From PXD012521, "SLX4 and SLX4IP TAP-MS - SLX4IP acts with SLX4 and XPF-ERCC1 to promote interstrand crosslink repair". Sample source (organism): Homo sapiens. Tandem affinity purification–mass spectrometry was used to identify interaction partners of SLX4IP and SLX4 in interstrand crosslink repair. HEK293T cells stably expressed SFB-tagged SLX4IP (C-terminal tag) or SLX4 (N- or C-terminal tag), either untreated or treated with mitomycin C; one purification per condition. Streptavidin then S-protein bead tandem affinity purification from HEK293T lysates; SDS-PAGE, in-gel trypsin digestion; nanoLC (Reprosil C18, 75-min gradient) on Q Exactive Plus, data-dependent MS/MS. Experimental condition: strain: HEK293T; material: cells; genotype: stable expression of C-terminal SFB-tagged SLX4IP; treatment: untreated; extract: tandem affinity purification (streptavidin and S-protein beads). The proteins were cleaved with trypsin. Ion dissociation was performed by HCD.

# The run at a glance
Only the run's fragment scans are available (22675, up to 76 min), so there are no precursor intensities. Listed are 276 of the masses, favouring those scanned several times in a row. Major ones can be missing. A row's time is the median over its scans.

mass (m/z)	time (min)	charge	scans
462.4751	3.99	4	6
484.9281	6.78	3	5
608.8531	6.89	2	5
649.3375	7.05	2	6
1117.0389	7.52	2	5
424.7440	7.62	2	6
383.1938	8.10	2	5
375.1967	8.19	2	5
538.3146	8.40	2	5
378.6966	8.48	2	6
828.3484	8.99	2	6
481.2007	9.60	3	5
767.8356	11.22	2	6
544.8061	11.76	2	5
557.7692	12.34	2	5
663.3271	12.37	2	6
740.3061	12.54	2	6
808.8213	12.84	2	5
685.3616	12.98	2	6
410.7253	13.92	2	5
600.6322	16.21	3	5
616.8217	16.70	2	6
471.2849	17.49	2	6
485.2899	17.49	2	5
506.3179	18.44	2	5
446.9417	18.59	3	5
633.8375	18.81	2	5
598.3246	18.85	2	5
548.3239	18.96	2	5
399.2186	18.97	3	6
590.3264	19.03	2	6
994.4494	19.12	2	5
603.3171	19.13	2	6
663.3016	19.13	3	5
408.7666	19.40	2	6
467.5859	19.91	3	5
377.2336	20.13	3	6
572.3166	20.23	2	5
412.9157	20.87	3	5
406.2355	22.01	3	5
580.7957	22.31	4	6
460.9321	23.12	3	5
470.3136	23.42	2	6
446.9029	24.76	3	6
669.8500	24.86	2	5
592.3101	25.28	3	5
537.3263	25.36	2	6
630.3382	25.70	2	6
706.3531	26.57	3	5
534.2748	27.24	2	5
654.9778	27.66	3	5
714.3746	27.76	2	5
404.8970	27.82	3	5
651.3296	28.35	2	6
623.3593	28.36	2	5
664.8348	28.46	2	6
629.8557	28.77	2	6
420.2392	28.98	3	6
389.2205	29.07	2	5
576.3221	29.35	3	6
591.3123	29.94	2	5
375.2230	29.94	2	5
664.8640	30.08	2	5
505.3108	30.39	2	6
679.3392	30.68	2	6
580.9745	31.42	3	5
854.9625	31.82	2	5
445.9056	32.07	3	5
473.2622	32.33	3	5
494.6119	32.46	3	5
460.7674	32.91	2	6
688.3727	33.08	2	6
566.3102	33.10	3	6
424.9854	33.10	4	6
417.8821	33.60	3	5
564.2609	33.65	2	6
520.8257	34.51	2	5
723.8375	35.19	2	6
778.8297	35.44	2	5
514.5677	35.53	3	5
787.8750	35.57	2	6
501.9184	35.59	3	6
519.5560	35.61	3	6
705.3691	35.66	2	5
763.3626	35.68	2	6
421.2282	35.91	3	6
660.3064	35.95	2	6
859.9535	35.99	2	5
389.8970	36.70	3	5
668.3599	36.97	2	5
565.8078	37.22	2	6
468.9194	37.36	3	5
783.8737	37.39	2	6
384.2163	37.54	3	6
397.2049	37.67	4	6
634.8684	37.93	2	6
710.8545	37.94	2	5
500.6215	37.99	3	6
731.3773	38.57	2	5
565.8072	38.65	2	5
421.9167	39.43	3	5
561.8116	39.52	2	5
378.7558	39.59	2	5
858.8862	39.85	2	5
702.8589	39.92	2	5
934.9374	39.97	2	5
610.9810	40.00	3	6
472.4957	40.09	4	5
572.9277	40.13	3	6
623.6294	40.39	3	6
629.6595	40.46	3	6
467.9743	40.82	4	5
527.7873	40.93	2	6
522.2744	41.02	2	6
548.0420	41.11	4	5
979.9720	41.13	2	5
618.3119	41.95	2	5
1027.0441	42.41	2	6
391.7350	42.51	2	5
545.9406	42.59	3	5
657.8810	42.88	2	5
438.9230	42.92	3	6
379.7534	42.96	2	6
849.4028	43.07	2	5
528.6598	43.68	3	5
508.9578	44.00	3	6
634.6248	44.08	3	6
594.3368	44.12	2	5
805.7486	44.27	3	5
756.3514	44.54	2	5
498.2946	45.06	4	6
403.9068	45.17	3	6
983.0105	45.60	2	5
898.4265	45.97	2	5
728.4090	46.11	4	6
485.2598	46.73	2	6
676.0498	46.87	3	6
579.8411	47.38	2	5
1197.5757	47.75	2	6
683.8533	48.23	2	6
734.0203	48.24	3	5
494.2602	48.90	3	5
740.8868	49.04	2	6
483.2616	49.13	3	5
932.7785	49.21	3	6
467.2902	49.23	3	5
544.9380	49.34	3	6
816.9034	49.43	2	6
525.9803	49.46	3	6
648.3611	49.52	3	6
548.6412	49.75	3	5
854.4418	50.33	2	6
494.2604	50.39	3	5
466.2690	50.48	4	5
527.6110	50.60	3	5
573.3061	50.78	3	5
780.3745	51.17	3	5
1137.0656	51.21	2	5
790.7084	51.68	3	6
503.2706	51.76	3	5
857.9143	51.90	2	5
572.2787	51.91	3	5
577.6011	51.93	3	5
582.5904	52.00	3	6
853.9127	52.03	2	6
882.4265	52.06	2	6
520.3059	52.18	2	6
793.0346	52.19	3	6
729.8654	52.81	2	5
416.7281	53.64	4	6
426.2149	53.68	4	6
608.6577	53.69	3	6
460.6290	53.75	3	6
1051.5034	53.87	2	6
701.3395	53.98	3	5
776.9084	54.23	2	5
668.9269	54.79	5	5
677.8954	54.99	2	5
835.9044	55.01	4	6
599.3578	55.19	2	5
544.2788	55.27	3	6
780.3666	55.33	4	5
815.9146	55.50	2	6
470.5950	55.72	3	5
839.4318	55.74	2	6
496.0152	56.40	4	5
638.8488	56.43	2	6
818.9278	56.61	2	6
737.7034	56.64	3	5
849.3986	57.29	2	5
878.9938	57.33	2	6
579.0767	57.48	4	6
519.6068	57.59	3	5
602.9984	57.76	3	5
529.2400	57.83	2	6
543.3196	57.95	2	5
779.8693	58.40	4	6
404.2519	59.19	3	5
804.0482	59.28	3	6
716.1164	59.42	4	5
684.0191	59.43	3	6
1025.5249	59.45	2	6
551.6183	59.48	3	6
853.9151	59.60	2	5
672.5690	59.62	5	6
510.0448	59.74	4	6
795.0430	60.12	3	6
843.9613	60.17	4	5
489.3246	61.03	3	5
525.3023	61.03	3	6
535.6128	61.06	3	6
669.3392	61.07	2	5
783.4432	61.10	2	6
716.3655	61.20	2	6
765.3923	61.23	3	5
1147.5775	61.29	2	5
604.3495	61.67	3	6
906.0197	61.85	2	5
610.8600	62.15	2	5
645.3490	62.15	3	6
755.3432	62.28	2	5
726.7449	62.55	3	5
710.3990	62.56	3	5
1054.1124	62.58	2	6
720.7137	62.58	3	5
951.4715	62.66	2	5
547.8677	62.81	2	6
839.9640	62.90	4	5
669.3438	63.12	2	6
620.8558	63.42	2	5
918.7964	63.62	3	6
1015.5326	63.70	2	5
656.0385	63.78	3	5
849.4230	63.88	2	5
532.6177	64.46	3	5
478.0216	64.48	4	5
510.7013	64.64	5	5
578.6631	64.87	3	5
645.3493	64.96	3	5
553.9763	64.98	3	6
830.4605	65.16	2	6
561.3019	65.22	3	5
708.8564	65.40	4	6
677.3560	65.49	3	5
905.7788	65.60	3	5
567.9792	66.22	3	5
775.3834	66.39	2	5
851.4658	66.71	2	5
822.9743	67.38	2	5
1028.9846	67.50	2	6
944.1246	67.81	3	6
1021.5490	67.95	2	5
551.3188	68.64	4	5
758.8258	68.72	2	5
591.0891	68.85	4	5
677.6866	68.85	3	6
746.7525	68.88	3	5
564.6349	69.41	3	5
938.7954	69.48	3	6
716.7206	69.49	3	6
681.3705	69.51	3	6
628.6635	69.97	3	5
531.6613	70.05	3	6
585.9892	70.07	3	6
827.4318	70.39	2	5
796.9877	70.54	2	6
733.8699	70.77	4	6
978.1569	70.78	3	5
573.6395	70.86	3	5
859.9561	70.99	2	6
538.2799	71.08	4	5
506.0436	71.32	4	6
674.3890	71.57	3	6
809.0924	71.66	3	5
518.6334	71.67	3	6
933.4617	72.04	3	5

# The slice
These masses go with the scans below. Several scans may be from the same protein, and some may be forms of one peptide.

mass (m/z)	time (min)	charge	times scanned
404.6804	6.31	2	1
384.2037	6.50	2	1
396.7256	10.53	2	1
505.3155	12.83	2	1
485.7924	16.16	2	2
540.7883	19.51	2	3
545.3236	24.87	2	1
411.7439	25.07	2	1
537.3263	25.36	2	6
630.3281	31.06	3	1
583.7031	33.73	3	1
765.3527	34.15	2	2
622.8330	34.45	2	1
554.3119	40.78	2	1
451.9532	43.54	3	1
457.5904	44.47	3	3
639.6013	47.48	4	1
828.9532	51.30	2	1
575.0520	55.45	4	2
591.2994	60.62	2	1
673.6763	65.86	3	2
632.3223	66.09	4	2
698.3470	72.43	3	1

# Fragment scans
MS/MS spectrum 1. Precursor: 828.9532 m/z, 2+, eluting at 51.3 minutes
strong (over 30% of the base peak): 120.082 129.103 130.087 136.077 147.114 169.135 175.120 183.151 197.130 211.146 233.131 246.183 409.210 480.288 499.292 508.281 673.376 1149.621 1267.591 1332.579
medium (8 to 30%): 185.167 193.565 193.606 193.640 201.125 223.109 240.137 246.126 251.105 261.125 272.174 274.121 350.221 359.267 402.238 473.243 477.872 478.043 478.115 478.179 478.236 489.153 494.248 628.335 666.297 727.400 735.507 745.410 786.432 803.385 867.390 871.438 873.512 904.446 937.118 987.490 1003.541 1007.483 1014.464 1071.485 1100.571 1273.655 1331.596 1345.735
Rank 1: [Gln->pyro-Glu]-QSLPVFEKQEEIVK (prob. 99%)
Fragment annotation: 147.114: y1; 246.183: y2; 359.267: y3; 745.410: y6; 873.512: y7; 1149.621: y9; 1345.735: y11; 673.376: y11 2+; 409.210: b4; 508.281: b5; 129.103: y1-H2O; 130.087: y1-NH3; 727.400: y6-H2O; 473.243: internal-PVFE; 120.082: Imm-F

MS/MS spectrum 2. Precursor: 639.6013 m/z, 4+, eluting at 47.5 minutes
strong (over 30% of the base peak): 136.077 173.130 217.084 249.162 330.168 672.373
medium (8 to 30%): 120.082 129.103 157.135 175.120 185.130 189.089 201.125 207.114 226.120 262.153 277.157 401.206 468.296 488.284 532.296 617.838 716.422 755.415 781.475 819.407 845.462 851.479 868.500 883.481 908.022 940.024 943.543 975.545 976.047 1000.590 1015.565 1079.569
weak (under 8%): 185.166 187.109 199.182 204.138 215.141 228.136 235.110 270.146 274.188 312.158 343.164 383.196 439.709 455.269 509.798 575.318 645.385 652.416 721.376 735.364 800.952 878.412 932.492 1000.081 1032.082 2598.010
Rank 1: YISELAITTRPHQIIM[Oxidation]PSAIER (prob. 99%)
Fragment annotation: 175.120: y1; 488.284: y4; 575.318: y5; 672.373: y6; 819.407: y7; 932.492: y8; 883.481: y15 2+; 940.024: y16 2+; 975.545: y17 2+; 1032.082: y18 2+; 277.157: b2; 401.206: y7-H2O 2+; 868.500: y8-CH4SO; 851.479: y15-CH4SO 2+; 908.022: y16-CH4SO 2+; 943.543: y17-CH4SO 2+; 1000.081: y18-CH4SO 2+; 249.162: a2; 312.158: internal-ISE-H2O; 330.168: internal-ISE; 136.077: Imm-Y; 976.047: y17 2+ isotope; 1000.590: y18-CH4SO 2+ isotope

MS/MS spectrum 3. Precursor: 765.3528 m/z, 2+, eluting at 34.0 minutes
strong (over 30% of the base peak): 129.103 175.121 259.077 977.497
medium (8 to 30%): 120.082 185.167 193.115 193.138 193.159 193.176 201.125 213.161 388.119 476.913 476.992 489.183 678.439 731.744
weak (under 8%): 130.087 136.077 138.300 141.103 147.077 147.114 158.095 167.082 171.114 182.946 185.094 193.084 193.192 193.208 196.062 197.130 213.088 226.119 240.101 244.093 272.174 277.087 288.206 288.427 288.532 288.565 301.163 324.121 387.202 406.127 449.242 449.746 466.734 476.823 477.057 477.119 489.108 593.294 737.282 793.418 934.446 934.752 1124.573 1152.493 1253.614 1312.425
Rank 1: EM[Oxidation]EFPSSLTSTER (prob. 99%)
Fragment annotation: 175.121: y1; 593.294: y5; 793.418: y7; 977.497: y9; 1124.573: y10; 1253.614: y11; 277.087: b2; 406.127: b3; 737.282: b6; 158.095: y1-NH3; 387.202: y3-H2O; 213.088: b2-CH4SO; 259.077: b2-H2O; 388.119: b3-H2O; 120.082: Imm-F

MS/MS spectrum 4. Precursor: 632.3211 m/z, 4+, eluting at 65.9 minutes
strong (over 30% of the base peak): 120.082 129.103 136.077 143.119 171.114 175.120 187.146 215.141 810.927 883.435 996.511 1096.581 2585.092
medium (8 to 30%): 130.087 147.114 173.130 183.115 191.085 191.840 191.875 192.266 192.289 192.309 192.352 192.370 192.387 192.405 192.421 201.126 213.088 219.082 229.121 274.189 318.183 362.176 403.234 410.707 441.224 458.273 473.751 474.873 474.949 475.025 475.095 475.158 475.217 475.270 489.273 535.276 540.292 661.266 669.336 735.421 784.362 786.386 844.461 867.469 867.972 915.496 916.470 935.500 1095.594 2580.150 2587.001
Rank 1: TLM[Oxidation]AGDSTLSTVTHVIVDEVHER (prob. 99%)
Fragment annotation: 175.120: y1; 441.224: y3; 540.292: y4; 669.336: y5; 784.362: y6; 883.435: y7; 996.511: y8; 1095.594: y9; 810.927: y14 2+; 867.469: y15 2+; 215.141: b2; 362.176: b3; 187.146: a2; 867.972: y15 2+ isotope

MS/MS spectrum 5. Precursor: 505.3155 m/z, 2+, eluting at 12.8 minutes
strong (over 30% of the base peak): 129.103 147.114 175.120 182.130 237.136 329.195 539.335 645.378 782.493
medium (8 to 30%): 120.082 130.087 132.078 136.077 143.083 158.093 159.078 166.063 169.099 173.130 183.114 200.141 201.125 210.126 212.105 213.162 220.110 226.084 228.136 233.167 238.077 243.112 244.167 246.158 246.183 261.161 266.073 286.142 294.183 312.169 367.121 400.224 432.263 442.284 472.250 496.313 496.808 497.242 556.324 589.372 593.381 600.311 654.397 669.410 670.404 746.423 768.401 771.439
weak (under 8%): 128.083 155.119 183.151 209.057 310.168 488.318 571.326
Rank 1: GAVLINGLPR (prob. 95%) or GAVLINLGPR (prob. 5%)
The order of two neighbouring residues is in doubt.
Fragment annotation (top candidate): 175.120: y1; 442.284: y4; 556.324: y5; 669.410: y6; 782.493: y7; 228.136: b3; 158.093: y1-NH3; 210.126: b3-H2O; 200.141: a3; 496.313: p-H2O 2+; 496.808: p-NH3 2+

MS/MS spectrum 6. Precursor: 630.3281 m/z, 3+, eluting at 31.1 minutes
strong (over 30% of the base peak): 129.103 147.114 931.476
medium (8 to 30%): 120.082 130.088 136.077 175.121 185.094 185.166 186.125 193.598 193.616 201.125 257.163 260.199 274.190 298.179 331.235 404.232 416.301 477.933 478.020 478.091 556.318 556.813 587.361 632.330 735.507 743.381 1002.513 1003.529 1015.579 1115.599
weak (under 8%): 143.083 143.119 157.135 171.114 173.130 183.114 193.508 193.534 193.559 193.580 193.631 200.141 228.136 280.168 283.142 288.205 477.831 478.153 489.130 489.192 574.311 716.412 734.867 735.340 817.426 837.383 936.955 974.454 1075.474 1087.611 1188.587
Rank 1: AGKFPSLLTHNENM[Dioxidation]VAK (prob. 35%)
Fragment annotation: 147.114: y1; 837.383: y7; 974.454: y8; 1188.587: y10; 743.381: y13 2+; 257.163: b3; 404.232: b4; 129.103: y1-H2O; 130.088: y1-NH3; 200.141: y2-H2O; 201.125: y2-NH3; 734.867: y13-NH3 2+; 193.616: b4-H2O 2+; 280.168: internal-PSL-H2O; 298.179: internal-PSL; 120.082: Imm-F

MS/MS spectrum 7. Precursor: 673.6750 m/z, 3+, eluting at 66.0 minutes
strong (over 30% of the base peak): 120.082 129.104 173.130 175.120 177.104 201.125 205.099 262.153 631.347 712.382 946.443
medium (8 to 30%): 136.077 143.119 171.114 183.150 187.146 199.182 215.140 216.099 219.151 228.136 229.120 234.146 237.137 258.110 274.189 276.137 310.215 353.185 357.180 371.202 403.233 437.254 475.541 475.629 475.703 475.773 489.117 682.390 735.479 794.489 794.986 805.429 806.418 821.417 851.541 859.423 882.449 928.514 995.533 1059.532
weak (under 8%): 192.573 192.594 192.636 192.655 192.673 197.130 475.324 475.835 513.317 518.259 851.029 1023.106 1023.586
Rank 1: GFASQVEQLISM[Oxidation]GANVHSK (prob. 90%)
Fragment annotation: 234.146: y2; 371.202: y3; 712.382: y7; 859.423: y8; 946.443: y9; 1059.532: y10; 205.099: b2; 276.137: b3; 129.104: y1-H2O; 882.449: y9-CH4SO; 995.533: y10-CH4SO; 177.104: a2; 357.180: internal-QVE; 120.082: Imm-F

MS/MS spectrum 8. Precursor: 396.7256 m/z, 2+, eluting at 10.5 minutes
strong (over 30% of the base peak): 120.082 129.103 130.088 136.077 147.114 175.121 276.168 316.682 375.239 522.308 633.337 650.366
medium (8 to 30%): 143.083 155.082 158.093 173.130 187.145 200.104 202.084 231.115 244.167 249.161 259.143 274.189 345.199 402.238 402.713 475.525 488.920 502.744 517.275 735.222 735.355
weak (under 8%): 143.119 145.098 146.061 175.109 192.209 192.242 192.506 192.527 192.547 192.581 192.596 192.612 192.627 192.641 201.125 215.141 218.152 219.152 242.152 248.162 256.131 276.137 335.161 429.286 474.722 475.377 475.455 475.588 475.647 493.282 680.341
Rank 1: AAQFVTR (prob. 99%)
Fragment annotation: 175.121: y1; 276.168: y2; 375.239: y3; 522.308: y4; 650.366: y5; 143.083: b2; 517.275: b5; 158.093: y1-NH3; 259.143: y2-NH3; 633.337: y5-NH3; 316.682: y5-H2O 2+; 173.130: internal-VT-CO; 200.104: internal-AQ; 201.125: internal-VT; 276.137: internal-QF; 120.082: Imm-F

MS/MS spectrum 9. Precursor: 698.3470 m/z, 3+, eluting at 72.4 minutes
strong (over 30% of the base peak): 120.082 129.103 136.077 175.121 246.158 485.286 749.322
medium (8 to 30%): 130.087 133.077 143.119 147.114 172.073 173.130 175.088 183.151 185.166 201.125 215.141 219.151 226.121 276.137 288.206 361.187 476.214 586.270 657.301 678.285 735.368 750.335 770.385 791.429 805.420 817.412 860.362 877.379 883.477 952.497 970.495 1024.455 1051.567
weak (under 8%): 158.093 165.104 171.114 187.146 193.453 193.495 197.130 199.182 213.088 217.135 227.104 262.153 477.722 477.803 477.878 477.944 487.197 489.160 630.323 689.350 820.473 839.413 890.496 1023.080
Rank 1: FSDHVALLSVFQAW[Oxidation]DDAR (prob. 90%)
Fragment annotation: 175.121: y1; 246.158: y2; 361.187: y3; 476.214: y4; 678.285: y5; 749.322: y6; 877.379: y7; 1024.455: y8; 487.197: b4; 586.270: b5; 657.301: b6; 770.385: b7; 883.477: b8; 970.495: b9; 158.093: y1-NH3; 860.362: y7-NH3; 952.497: b9-H2O; 1051.567: b10-H2O; 143.119: internal-VA-CO; 171.114: internal-VA; 173.130: internal-LS-CO; 201.125: internal-LS; 276.137: internal-FQ; 120.082: Imm-F

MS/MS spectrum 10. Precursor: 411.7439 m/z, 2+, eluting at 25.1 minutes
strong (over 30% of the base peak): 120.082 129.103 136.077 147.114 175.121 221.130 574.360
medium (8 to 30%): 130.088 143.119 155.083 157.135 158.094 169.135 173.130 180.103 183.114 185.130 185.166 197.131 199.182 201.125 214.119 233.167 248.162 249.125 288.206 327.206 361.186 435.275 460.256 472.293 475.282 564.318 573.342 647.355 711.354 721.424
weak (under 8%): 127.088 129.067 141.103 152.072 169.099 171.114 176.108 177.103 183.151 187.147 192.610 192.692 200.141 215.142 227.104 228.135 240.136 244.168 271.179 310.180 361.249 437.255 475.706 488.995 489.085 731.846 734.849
Rank 1: TFVNLTK (prob. 99%)
Fragment annotation: 147.114: y1; 248.162: y2; 361.249: y3; 574.360: y5; 721.424: y6; 249.125: b2; 129.103: y1-H2O; 130.088: y1-NH3; 221.130: a2; 327.206: internal-VNL; 120.082: Imm-F

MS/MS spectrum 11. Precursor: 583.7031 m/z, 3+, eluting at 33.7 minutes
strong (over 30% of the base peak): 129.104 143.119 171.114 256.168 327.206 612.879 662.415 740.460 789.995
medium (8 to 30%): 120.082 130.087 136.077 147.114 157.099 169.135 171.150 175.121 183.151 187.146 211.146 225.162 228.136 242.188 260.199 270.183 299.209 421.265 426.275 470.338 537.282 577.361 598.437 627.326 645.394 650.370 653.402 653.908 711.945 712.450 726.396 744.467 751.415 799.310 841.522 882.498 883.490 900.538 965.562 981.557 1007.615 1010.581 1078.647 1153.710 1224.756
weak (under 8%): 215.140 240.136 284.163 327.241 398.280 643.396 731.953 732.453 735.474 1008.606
Rank 1: AVVGVVAGGGRIDKPILK (prob. 99%)
Fragment annotation: 147.114: y1; 260.199: y2; 187.146: y3 2+; 470.338: y4; 598.437: y5; 1153.710: y11; 577.361: y11 2+; 1224.756: y12; 612.879: y12 2+; 662.415: y13 2+; 711.945: y14 2+; 740.460: y15 2+; 789.995: y16 2+; 171.114: b2; 270.183: b3; 327.206: b4; 426.275: b5; 653.402: b8; 129.104: y1-H2O; 130.087: y1-NH3; 653.908: y13-NH3 2+; 731.953: y15-NH3 2+; 143.119: a2; 242.188: a3; 299.209: a4; 398.280: a5; 157.099: internal-VG; 183.151: internal-PI-CO; 211.146: internal-PI; 228.136: internal-VAG; 256.168: internal-VVG; 712.450: y14 2+ isotope; 732.453: y15-NH3 2+ isotope

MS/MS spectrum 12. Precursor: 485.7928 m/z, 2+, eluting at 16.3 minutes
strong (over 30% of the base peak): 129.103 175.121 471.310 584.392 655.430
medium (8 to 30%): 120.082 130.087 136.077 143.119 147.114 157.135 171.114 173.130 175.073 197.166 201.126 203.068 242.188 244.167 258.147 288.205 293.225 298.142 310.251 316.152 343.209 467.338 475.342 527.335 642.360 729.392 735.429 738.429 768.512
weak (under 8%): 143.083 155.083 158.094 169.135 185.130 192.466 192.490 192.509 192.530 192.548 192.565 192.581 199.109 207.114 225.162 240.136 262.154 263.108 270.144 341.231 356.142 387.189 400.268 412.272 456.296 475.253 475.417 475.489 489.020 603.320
Rank 1: DSLALARPK (prob. 99%)
Fragment annotation: 147.114: y1; 244.167: y2; 400.268: y3; 471.310: y4; 584.392: y5; 655.430: y6; 768.512: y7; 203.068: b2; 316.152: b3; 387.189: b4; 129.103: y1-H2O; 130.087: y1-NH3; 298.142: b3-H2O; 175.073: a2; 341.231: internal-LAR; 412.272: internal-ALAR

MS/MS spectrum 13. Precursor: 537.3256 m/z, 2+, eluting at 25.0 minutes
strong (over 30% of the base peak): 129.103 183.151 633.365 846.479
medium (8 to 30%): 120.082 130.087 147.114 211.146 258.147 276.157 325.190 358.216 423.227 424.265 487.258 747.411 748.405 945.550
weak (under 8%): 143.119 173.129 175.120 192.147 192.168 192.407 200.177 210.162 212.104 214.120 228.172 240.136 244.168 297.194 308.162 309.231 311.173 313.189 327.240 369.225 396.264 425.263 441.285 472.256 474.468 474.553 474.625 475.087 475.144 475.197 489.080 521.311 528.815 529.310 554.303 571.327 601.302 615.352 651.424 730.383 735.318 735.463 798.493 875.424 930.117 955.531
Rank 1: KVVNPLFEK (prob. 99%)
Fragment annotation: 147.114: y1; 276.157: y2; 423.227: y3; 633.365: y5; 747.411: y6; 846.479: y7; 945.550: y8; 228.172: b2; 327.240: b3; 441.285: b4; 651.424: b6; 798.493: b7; 129.103: y1-H2O; 130.087: y1-NH3; 258.147: y2-H2O; 615.352: y5-H2O; 730.383: y6-NH3; 210.162: b2-H2O; 211.146: b2-NH3; 309.231: b3-H2O; 521.311: b5-NH3; 200.177: a2; 528.815: p-NH3 2+; 212.104: internal-NP; 214.120: internal-VN; 311.173: internal-VNP; 313.189: internal-VVN; 325.190: internal-NPL; 358.216: internal-PLF; 472.256: internal-NPLF; 487.258: internal-PLFE; 120.082: Imm-F

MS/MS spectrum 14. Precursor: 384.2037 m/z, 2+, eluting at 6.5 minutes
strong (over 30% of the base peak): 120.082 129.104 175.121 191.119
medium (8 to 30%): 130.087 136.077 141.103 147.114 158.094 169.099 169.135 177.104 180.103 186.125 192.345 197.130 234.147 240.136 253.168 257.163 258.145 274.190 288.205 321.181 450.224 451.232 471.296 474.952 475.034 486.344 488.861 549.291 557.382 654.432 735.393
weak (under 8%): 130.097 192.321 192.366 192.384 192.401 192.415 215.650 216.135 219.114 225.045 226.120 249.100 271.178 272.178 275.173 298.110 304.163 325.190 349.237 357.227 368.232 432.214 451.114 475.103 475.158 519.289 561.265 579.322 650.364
Rank 1: AFVESSK (prob. 99%)
Fragment annotation: 147.114: y1; 234.147: y2; 321.181: y3; 450.224: y4; 549.291: y5; 219.114: b2; 129.104: y1-H2O; 130.087: y1-NH3; 216.135: y2-H2O; 432.214: y4-H2O; 191.119: a2; 120.082: Imm-F

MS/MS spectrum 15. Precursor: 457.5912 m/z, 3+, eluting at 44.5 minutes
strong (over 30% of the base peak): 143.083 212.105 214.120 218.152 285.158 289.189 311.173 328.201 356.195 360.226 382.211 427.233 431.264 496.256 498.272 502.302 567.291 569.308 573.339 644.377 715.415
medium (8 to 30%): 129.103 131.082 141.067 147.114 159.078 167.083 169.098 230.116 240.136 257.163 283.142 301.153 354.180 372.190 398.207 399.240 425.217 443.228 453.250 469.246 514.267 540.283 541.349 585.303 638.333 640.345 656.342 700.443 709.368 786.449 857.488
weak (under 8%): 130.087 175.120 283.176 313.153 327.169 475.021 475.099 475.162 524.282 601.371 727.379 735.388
Rank 1: [Acetyl]-MAVVAAAAGWLLR (prob. 65%)
Fragment annotation: 175.120: y1; 644.377: y5; 715.415: y6; 786.449: y7; 857.488: y8; 443.228: b4; 514.267: b5; 585.303: b6; 656.342: b7; 727.379: b8; 425.217: b4-H2O; 496.256: b5-H2O; 567.291: b6-H2O; 638.333: b7-H2O; 709.368: b8-H2O

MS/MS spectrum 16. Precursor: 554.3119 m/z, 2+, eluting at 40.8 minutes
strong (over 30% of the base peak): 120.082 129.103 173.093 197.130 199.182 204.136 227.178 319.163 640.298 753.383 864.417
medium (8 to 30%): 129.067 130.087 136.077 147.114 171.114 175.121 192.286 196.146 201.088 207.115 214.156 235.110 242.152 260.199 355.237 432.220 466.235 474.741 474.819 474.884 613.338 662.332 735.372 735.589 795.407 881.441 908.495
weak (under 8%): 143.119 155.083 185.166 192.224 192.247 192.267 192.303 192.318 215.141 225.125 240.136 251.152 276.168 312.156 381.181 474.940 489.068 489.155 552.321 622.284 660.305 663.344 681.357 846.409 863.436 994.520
Rank 1: LLQISSFN[Deamidated]GK (prob. 99%)
Fragment annotation: 147.114: y1; 204.136: y2; 319.163: y3; 466.235: y4; 640.298: y6; 753.383: y7; 881.441: y8; 994.520: y9; 227.178: b2; 355.237: b3; 129.103: y1-H2O; 130.087: y1-NH3; 622.284: y6-H2O; 735.372: y7-H2O; 863.436: y8-H2O; 864.417: y8-NH3; 432.220: y8-H2O 2+; 199.182: a2; 207.115: internal-SF-CO; 214.156: internal-LQ-CO; 235.110: internal-SF; 242.152: internal-LQ; 120.082: Imm-F

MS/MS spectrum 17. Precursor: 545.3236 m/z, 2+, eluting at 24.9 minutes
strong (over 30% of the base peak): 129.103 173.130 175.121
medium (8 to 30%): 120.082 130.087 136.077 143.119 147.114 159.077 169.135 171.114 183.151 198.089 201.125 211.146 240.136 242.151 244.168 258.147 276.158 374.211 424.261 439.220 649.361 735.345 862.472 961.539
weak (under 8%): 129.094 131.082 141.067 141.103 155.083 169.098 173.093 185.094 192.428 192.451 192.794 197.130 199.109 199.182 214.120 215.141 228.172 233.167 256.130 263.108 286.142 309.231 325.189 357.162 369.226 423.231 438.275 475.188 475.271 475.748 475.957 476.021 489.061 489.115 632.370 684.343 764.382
Relative to scan 13, this peptide measures about 16.00 Da heavier. Recurring here: that scan's b2, y1, y2 and y3. Shifted by that mass: that scan's y5 to 649.361, y7 to 862.472, y8 to 961.539.
Rank 1: KVVNP[Oxidation]LFEK (prob. 70%)
Fragment annotation: 147.114: y1; 276.158: y2; 423.231: y3; 649.361: y5; 325.189: y5 2+; 862.472: y7; 961.539: y8; 228.172: b2; 129.103: y1-H2O; 130.087: y1-NH3; 258.147: y2-H2O; 211.146: b2-NH3; 309.231: b3-H2O; 424.261: b4-NH3; 374.211: internal-P[Oxidation]LF; 120.082: Imm-F

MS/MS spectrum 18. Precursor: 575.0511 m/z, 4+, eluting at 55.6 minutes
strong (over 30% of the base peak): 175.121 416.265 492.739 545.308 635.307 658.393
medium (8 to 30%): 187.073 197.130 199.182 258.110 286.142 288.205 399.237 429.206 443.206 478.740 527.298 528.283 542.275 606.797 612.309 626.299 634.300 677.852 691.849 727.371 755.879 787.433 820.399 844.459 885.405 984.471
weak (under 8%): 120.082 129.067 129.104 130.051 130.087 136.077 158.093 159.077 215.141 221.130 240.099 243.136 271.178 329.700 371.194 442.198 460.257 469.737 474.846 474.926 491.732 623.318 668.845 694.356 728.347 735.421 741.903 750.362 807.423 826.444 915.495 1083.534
Rank 1: GLALW[Oxidation]EAYREFESAIVEAAR (prob. 25%)
Fragment annotation: 175.121: y1; 545.308: y5; 658.393: y6; 329.700: y6 2+; 820.399: b14 2+; 158.093: y1-NH3; 527.298: y5-H2O; 528.283: y5-NH3; 371.194: internal-VEAA; 120.082: Imm-F; 136.077: Imm-Y

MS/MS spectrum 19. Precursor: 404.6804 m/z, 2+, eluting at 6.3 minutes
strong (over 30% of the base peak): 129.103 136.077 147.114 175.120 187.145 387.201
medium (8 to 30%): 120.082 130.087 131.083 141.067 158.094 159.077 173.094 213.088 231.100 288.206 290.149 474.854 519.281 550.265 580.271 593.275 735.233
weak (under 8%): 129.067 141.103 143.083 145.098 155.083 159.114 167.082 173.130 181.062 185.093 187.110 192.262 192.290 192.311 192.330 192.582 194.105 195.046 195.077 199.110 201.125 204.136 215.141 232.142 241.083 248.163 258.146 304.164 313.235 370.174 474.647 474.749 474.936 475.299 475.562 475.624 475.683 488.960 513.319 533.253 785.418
Rank 1: unknown

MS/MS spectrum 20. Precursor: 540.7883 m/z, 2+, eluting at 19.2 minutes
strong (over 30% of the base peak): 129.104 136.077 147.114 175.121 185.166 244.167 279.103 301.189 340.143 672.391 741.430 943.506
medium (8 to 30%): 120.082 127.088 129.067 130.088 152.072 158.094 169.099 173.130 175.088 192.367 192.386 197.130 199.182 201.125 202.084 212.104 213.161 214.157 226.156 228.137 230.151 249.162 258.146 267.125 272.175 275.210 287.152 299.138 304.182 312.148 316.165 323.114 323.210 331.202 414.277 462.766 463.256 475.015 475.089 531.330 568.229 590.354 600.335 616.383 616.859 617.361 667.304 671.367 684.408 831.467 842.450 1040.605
Rank 1: HW[Oxidation]GGNVLGPK (prob. 90%)
Fragment annotation: 147.114: y1; 244.167: y2; 301.189: y3; 414.277: y4; 684.408: y7; 741.430: y8; 943.506: y9; 340.143: b2; 568.229: b5; 667.304: b6; 129.104: y1-H2O; 130.088: y1-NH3; 226.156: y2-H2O; 312.148: a2

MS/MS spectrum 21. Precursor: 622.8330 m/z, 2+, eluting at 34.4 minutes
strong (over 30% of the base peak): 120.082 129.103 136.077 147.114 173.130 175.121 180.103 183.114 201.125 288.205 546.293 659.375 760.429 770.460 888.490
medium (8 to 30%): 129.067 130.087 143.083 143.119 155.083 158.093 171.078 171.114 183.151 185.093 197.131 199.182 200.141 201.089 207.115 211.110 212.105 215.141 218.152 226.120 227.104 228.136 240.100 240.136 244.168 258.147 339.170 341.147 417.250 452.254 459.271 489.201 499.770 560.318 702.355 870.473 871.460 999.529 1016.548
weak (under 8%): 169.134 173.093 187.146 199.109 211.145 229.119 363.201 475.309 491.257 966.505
Rank 1: EVQQTLEELR (prob. 99%)
Fragment annotation: 175.121: y1; 288.205: y2; 417.250: y3; 546.293: y4; 659.375: y5; 760.429: y6; 888.490: y7; 1016.548: y8; 229.119: b2; 158.093: y1-NH3; 870.473: y7-H2O; 871.460: y7-NH3; 999.529: y8-NH3; 499.770: y8-H2O 2+; 211.110: b2-H2O; 339.170: b3-H2O; 201.125: a2

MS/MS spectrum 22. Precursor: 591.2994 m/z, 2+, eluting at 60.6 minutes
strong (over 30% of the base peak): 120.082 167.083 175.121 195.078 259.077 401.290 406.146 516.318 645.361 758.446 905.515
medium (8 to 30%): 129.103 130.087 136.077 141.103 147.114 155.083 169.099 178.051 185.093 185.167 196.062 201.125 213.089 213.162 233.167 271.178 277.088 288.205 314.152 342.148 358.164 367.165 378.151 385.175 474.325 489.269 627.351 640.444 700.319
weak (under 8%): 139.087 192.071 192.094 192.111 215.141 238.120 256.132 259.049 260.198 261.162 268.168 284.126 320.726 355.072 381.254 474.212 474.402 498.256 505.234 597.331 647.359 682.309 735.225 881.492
Rank 1: EM[Oxidation]FLEDILR (prob. 99%)
Fragment annotation: 175.121: y1; 288.205: y2; 401.290: y3; 516.318: y4; 645.361: y5; 758.446: y6; 905.515: y7; 277.088: b2; 271.178: y2-NH3; 627.351: y5-H2O; 213.089: b2-CH4SO; 259.077: b2-H2O; 406.146: b3-H2O; 233.167: internal-FL-CO; 261.162: internal-FL; 358.164: internal-LED; 505.234: internal-FLED; 120.082: Imm-F

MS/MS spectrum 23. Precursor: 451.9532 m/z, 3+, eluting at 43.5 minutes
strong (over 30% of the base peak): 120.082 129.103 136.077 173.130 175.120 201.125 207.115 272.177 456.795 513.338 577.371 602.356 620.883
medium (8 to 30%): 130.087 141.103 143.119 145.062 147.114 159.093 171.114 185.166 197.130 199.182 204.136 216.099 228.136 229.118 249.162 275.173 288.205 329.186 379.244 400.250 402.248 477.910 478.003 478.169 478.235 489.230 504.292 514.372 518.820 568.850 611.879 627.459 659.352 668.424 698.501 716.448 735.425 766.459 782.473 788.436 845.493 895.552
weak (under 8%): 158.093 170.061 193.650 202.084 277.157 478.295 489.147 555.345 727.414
Rank 1: LSQLLNLQLRR (prob. 99%)
Fragment annotation: 175.120: y1; 400.250: y6 2+; 456.795: y7 2+; 513.338: y8 2+; 577.371: y9 2+; 620.883: y10 2+; 201.125: b2; 329.186: b3; 555.345: b5; 782.473: b7; 158.093: y1-NH3; 668.424: y5-NH3; 895.552: y7-NH3; 568.850: y9-NH3 2+; 611.879: y10-H2O 2+; 173.130: a2

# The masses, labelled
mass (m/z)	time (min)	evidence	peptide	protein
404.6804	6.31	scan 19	not assigned	-
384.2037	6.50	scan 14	AFVESSK	YY1 (or a close relative)
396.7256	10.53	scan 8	AAQFVTR	SORL1
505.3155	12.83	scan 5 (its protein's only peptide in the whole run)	GAVLINGLPR	ABCG1 (rests on one peptide)
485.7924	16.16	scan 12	DSLALARPK	SORL1
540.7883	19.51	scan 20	HW[Oxidation]GGNVLGPK	RPL7A
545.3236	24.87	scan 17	KVVNP[Oxidation]LFEK (uncertain)	RPL7A, if the peptide is right
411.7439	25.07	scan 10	TFVNLTK	ZNF574
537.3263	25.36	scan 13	KVVNPLFEK	RPL7A
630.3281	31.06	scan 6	AGKFPSLLTHNENM[Dioxidation]VAK (only a guess)	RPL10A, if the peptide is right
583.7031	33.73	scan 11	AVVGVVAGGGRIDKPILK	RPL8
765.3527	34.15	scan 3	EM[Oxidation]EFPSSLTSTER	YTHDC2
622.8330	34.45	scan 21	EVQQTLEELR	SRBD1
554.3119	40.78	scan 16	LLQISSFN[Deamidated]GK	USP9X (or a close relative)
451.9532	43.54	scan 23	LSQLLNLQLRR	SORL1
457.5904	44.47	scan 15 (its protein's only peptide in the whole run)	[Acetyl]-MAVVAAAAGWLLR (uncertain)	BCKDHB, if the peptide is right (rests on one peptide)
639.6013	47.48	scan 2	YISELAITTRPHQIIM[Oxidation]PSAIER	USP9X
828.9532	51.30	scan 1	[Gln->pyro-Glu]-QSLPVFEKQEEIVK	YTHDC2
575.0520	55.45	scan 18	GLALW[Oxidation]EAYREFESAIVEAAR (only a guess)	SART3, if the peptide is right
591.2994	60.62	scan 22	EM[Oxidation]FLEDILR	YTHDC2
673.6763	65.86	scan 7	GFASQVEQLISM[Oxidation]GANVHSK	YTHDC2
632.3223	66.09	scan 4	TLM[Oxidation]AGDSTLSTVTHVIVDEVHER	YTHDC2
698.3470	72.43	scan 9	FSDHVALLSVFQAW[Oxidation]DDAR	DHX9

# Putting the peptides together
- Scans 1, 3, 4, 7 and 22: 5 peptides of 3'-5' RNA helicase YTHDC2 (YTHDC2, Q9H6S0). These scans cover residues 63-75, 191-204, 299-321, 377-385 and 518-536 of its 1430 residues.
- Scans 2 and 16: 2 peptides of Ubiquitin carboxyl-terminal hydrolase 9X (USP9X, Q93008). These scans cover residues 342-351 and 1968-1989 of its 2554 residues. 1 of the peptides could also come from a close relative.
- Scans 8, 12 and 23: 3 peptides of Sortilin-related receptor (SORL1, Q92673). These scans cover residues 123-131, 337-343 and 481-491 of its 2214 residues.
- Scans 13 and 20: 2 peptides of Large ribosomal subunit protein eL8 (RPL7A, P62424). These scans cover residues 26-34 and 236-245 of its 266 residues. Scan 17 may belong here too.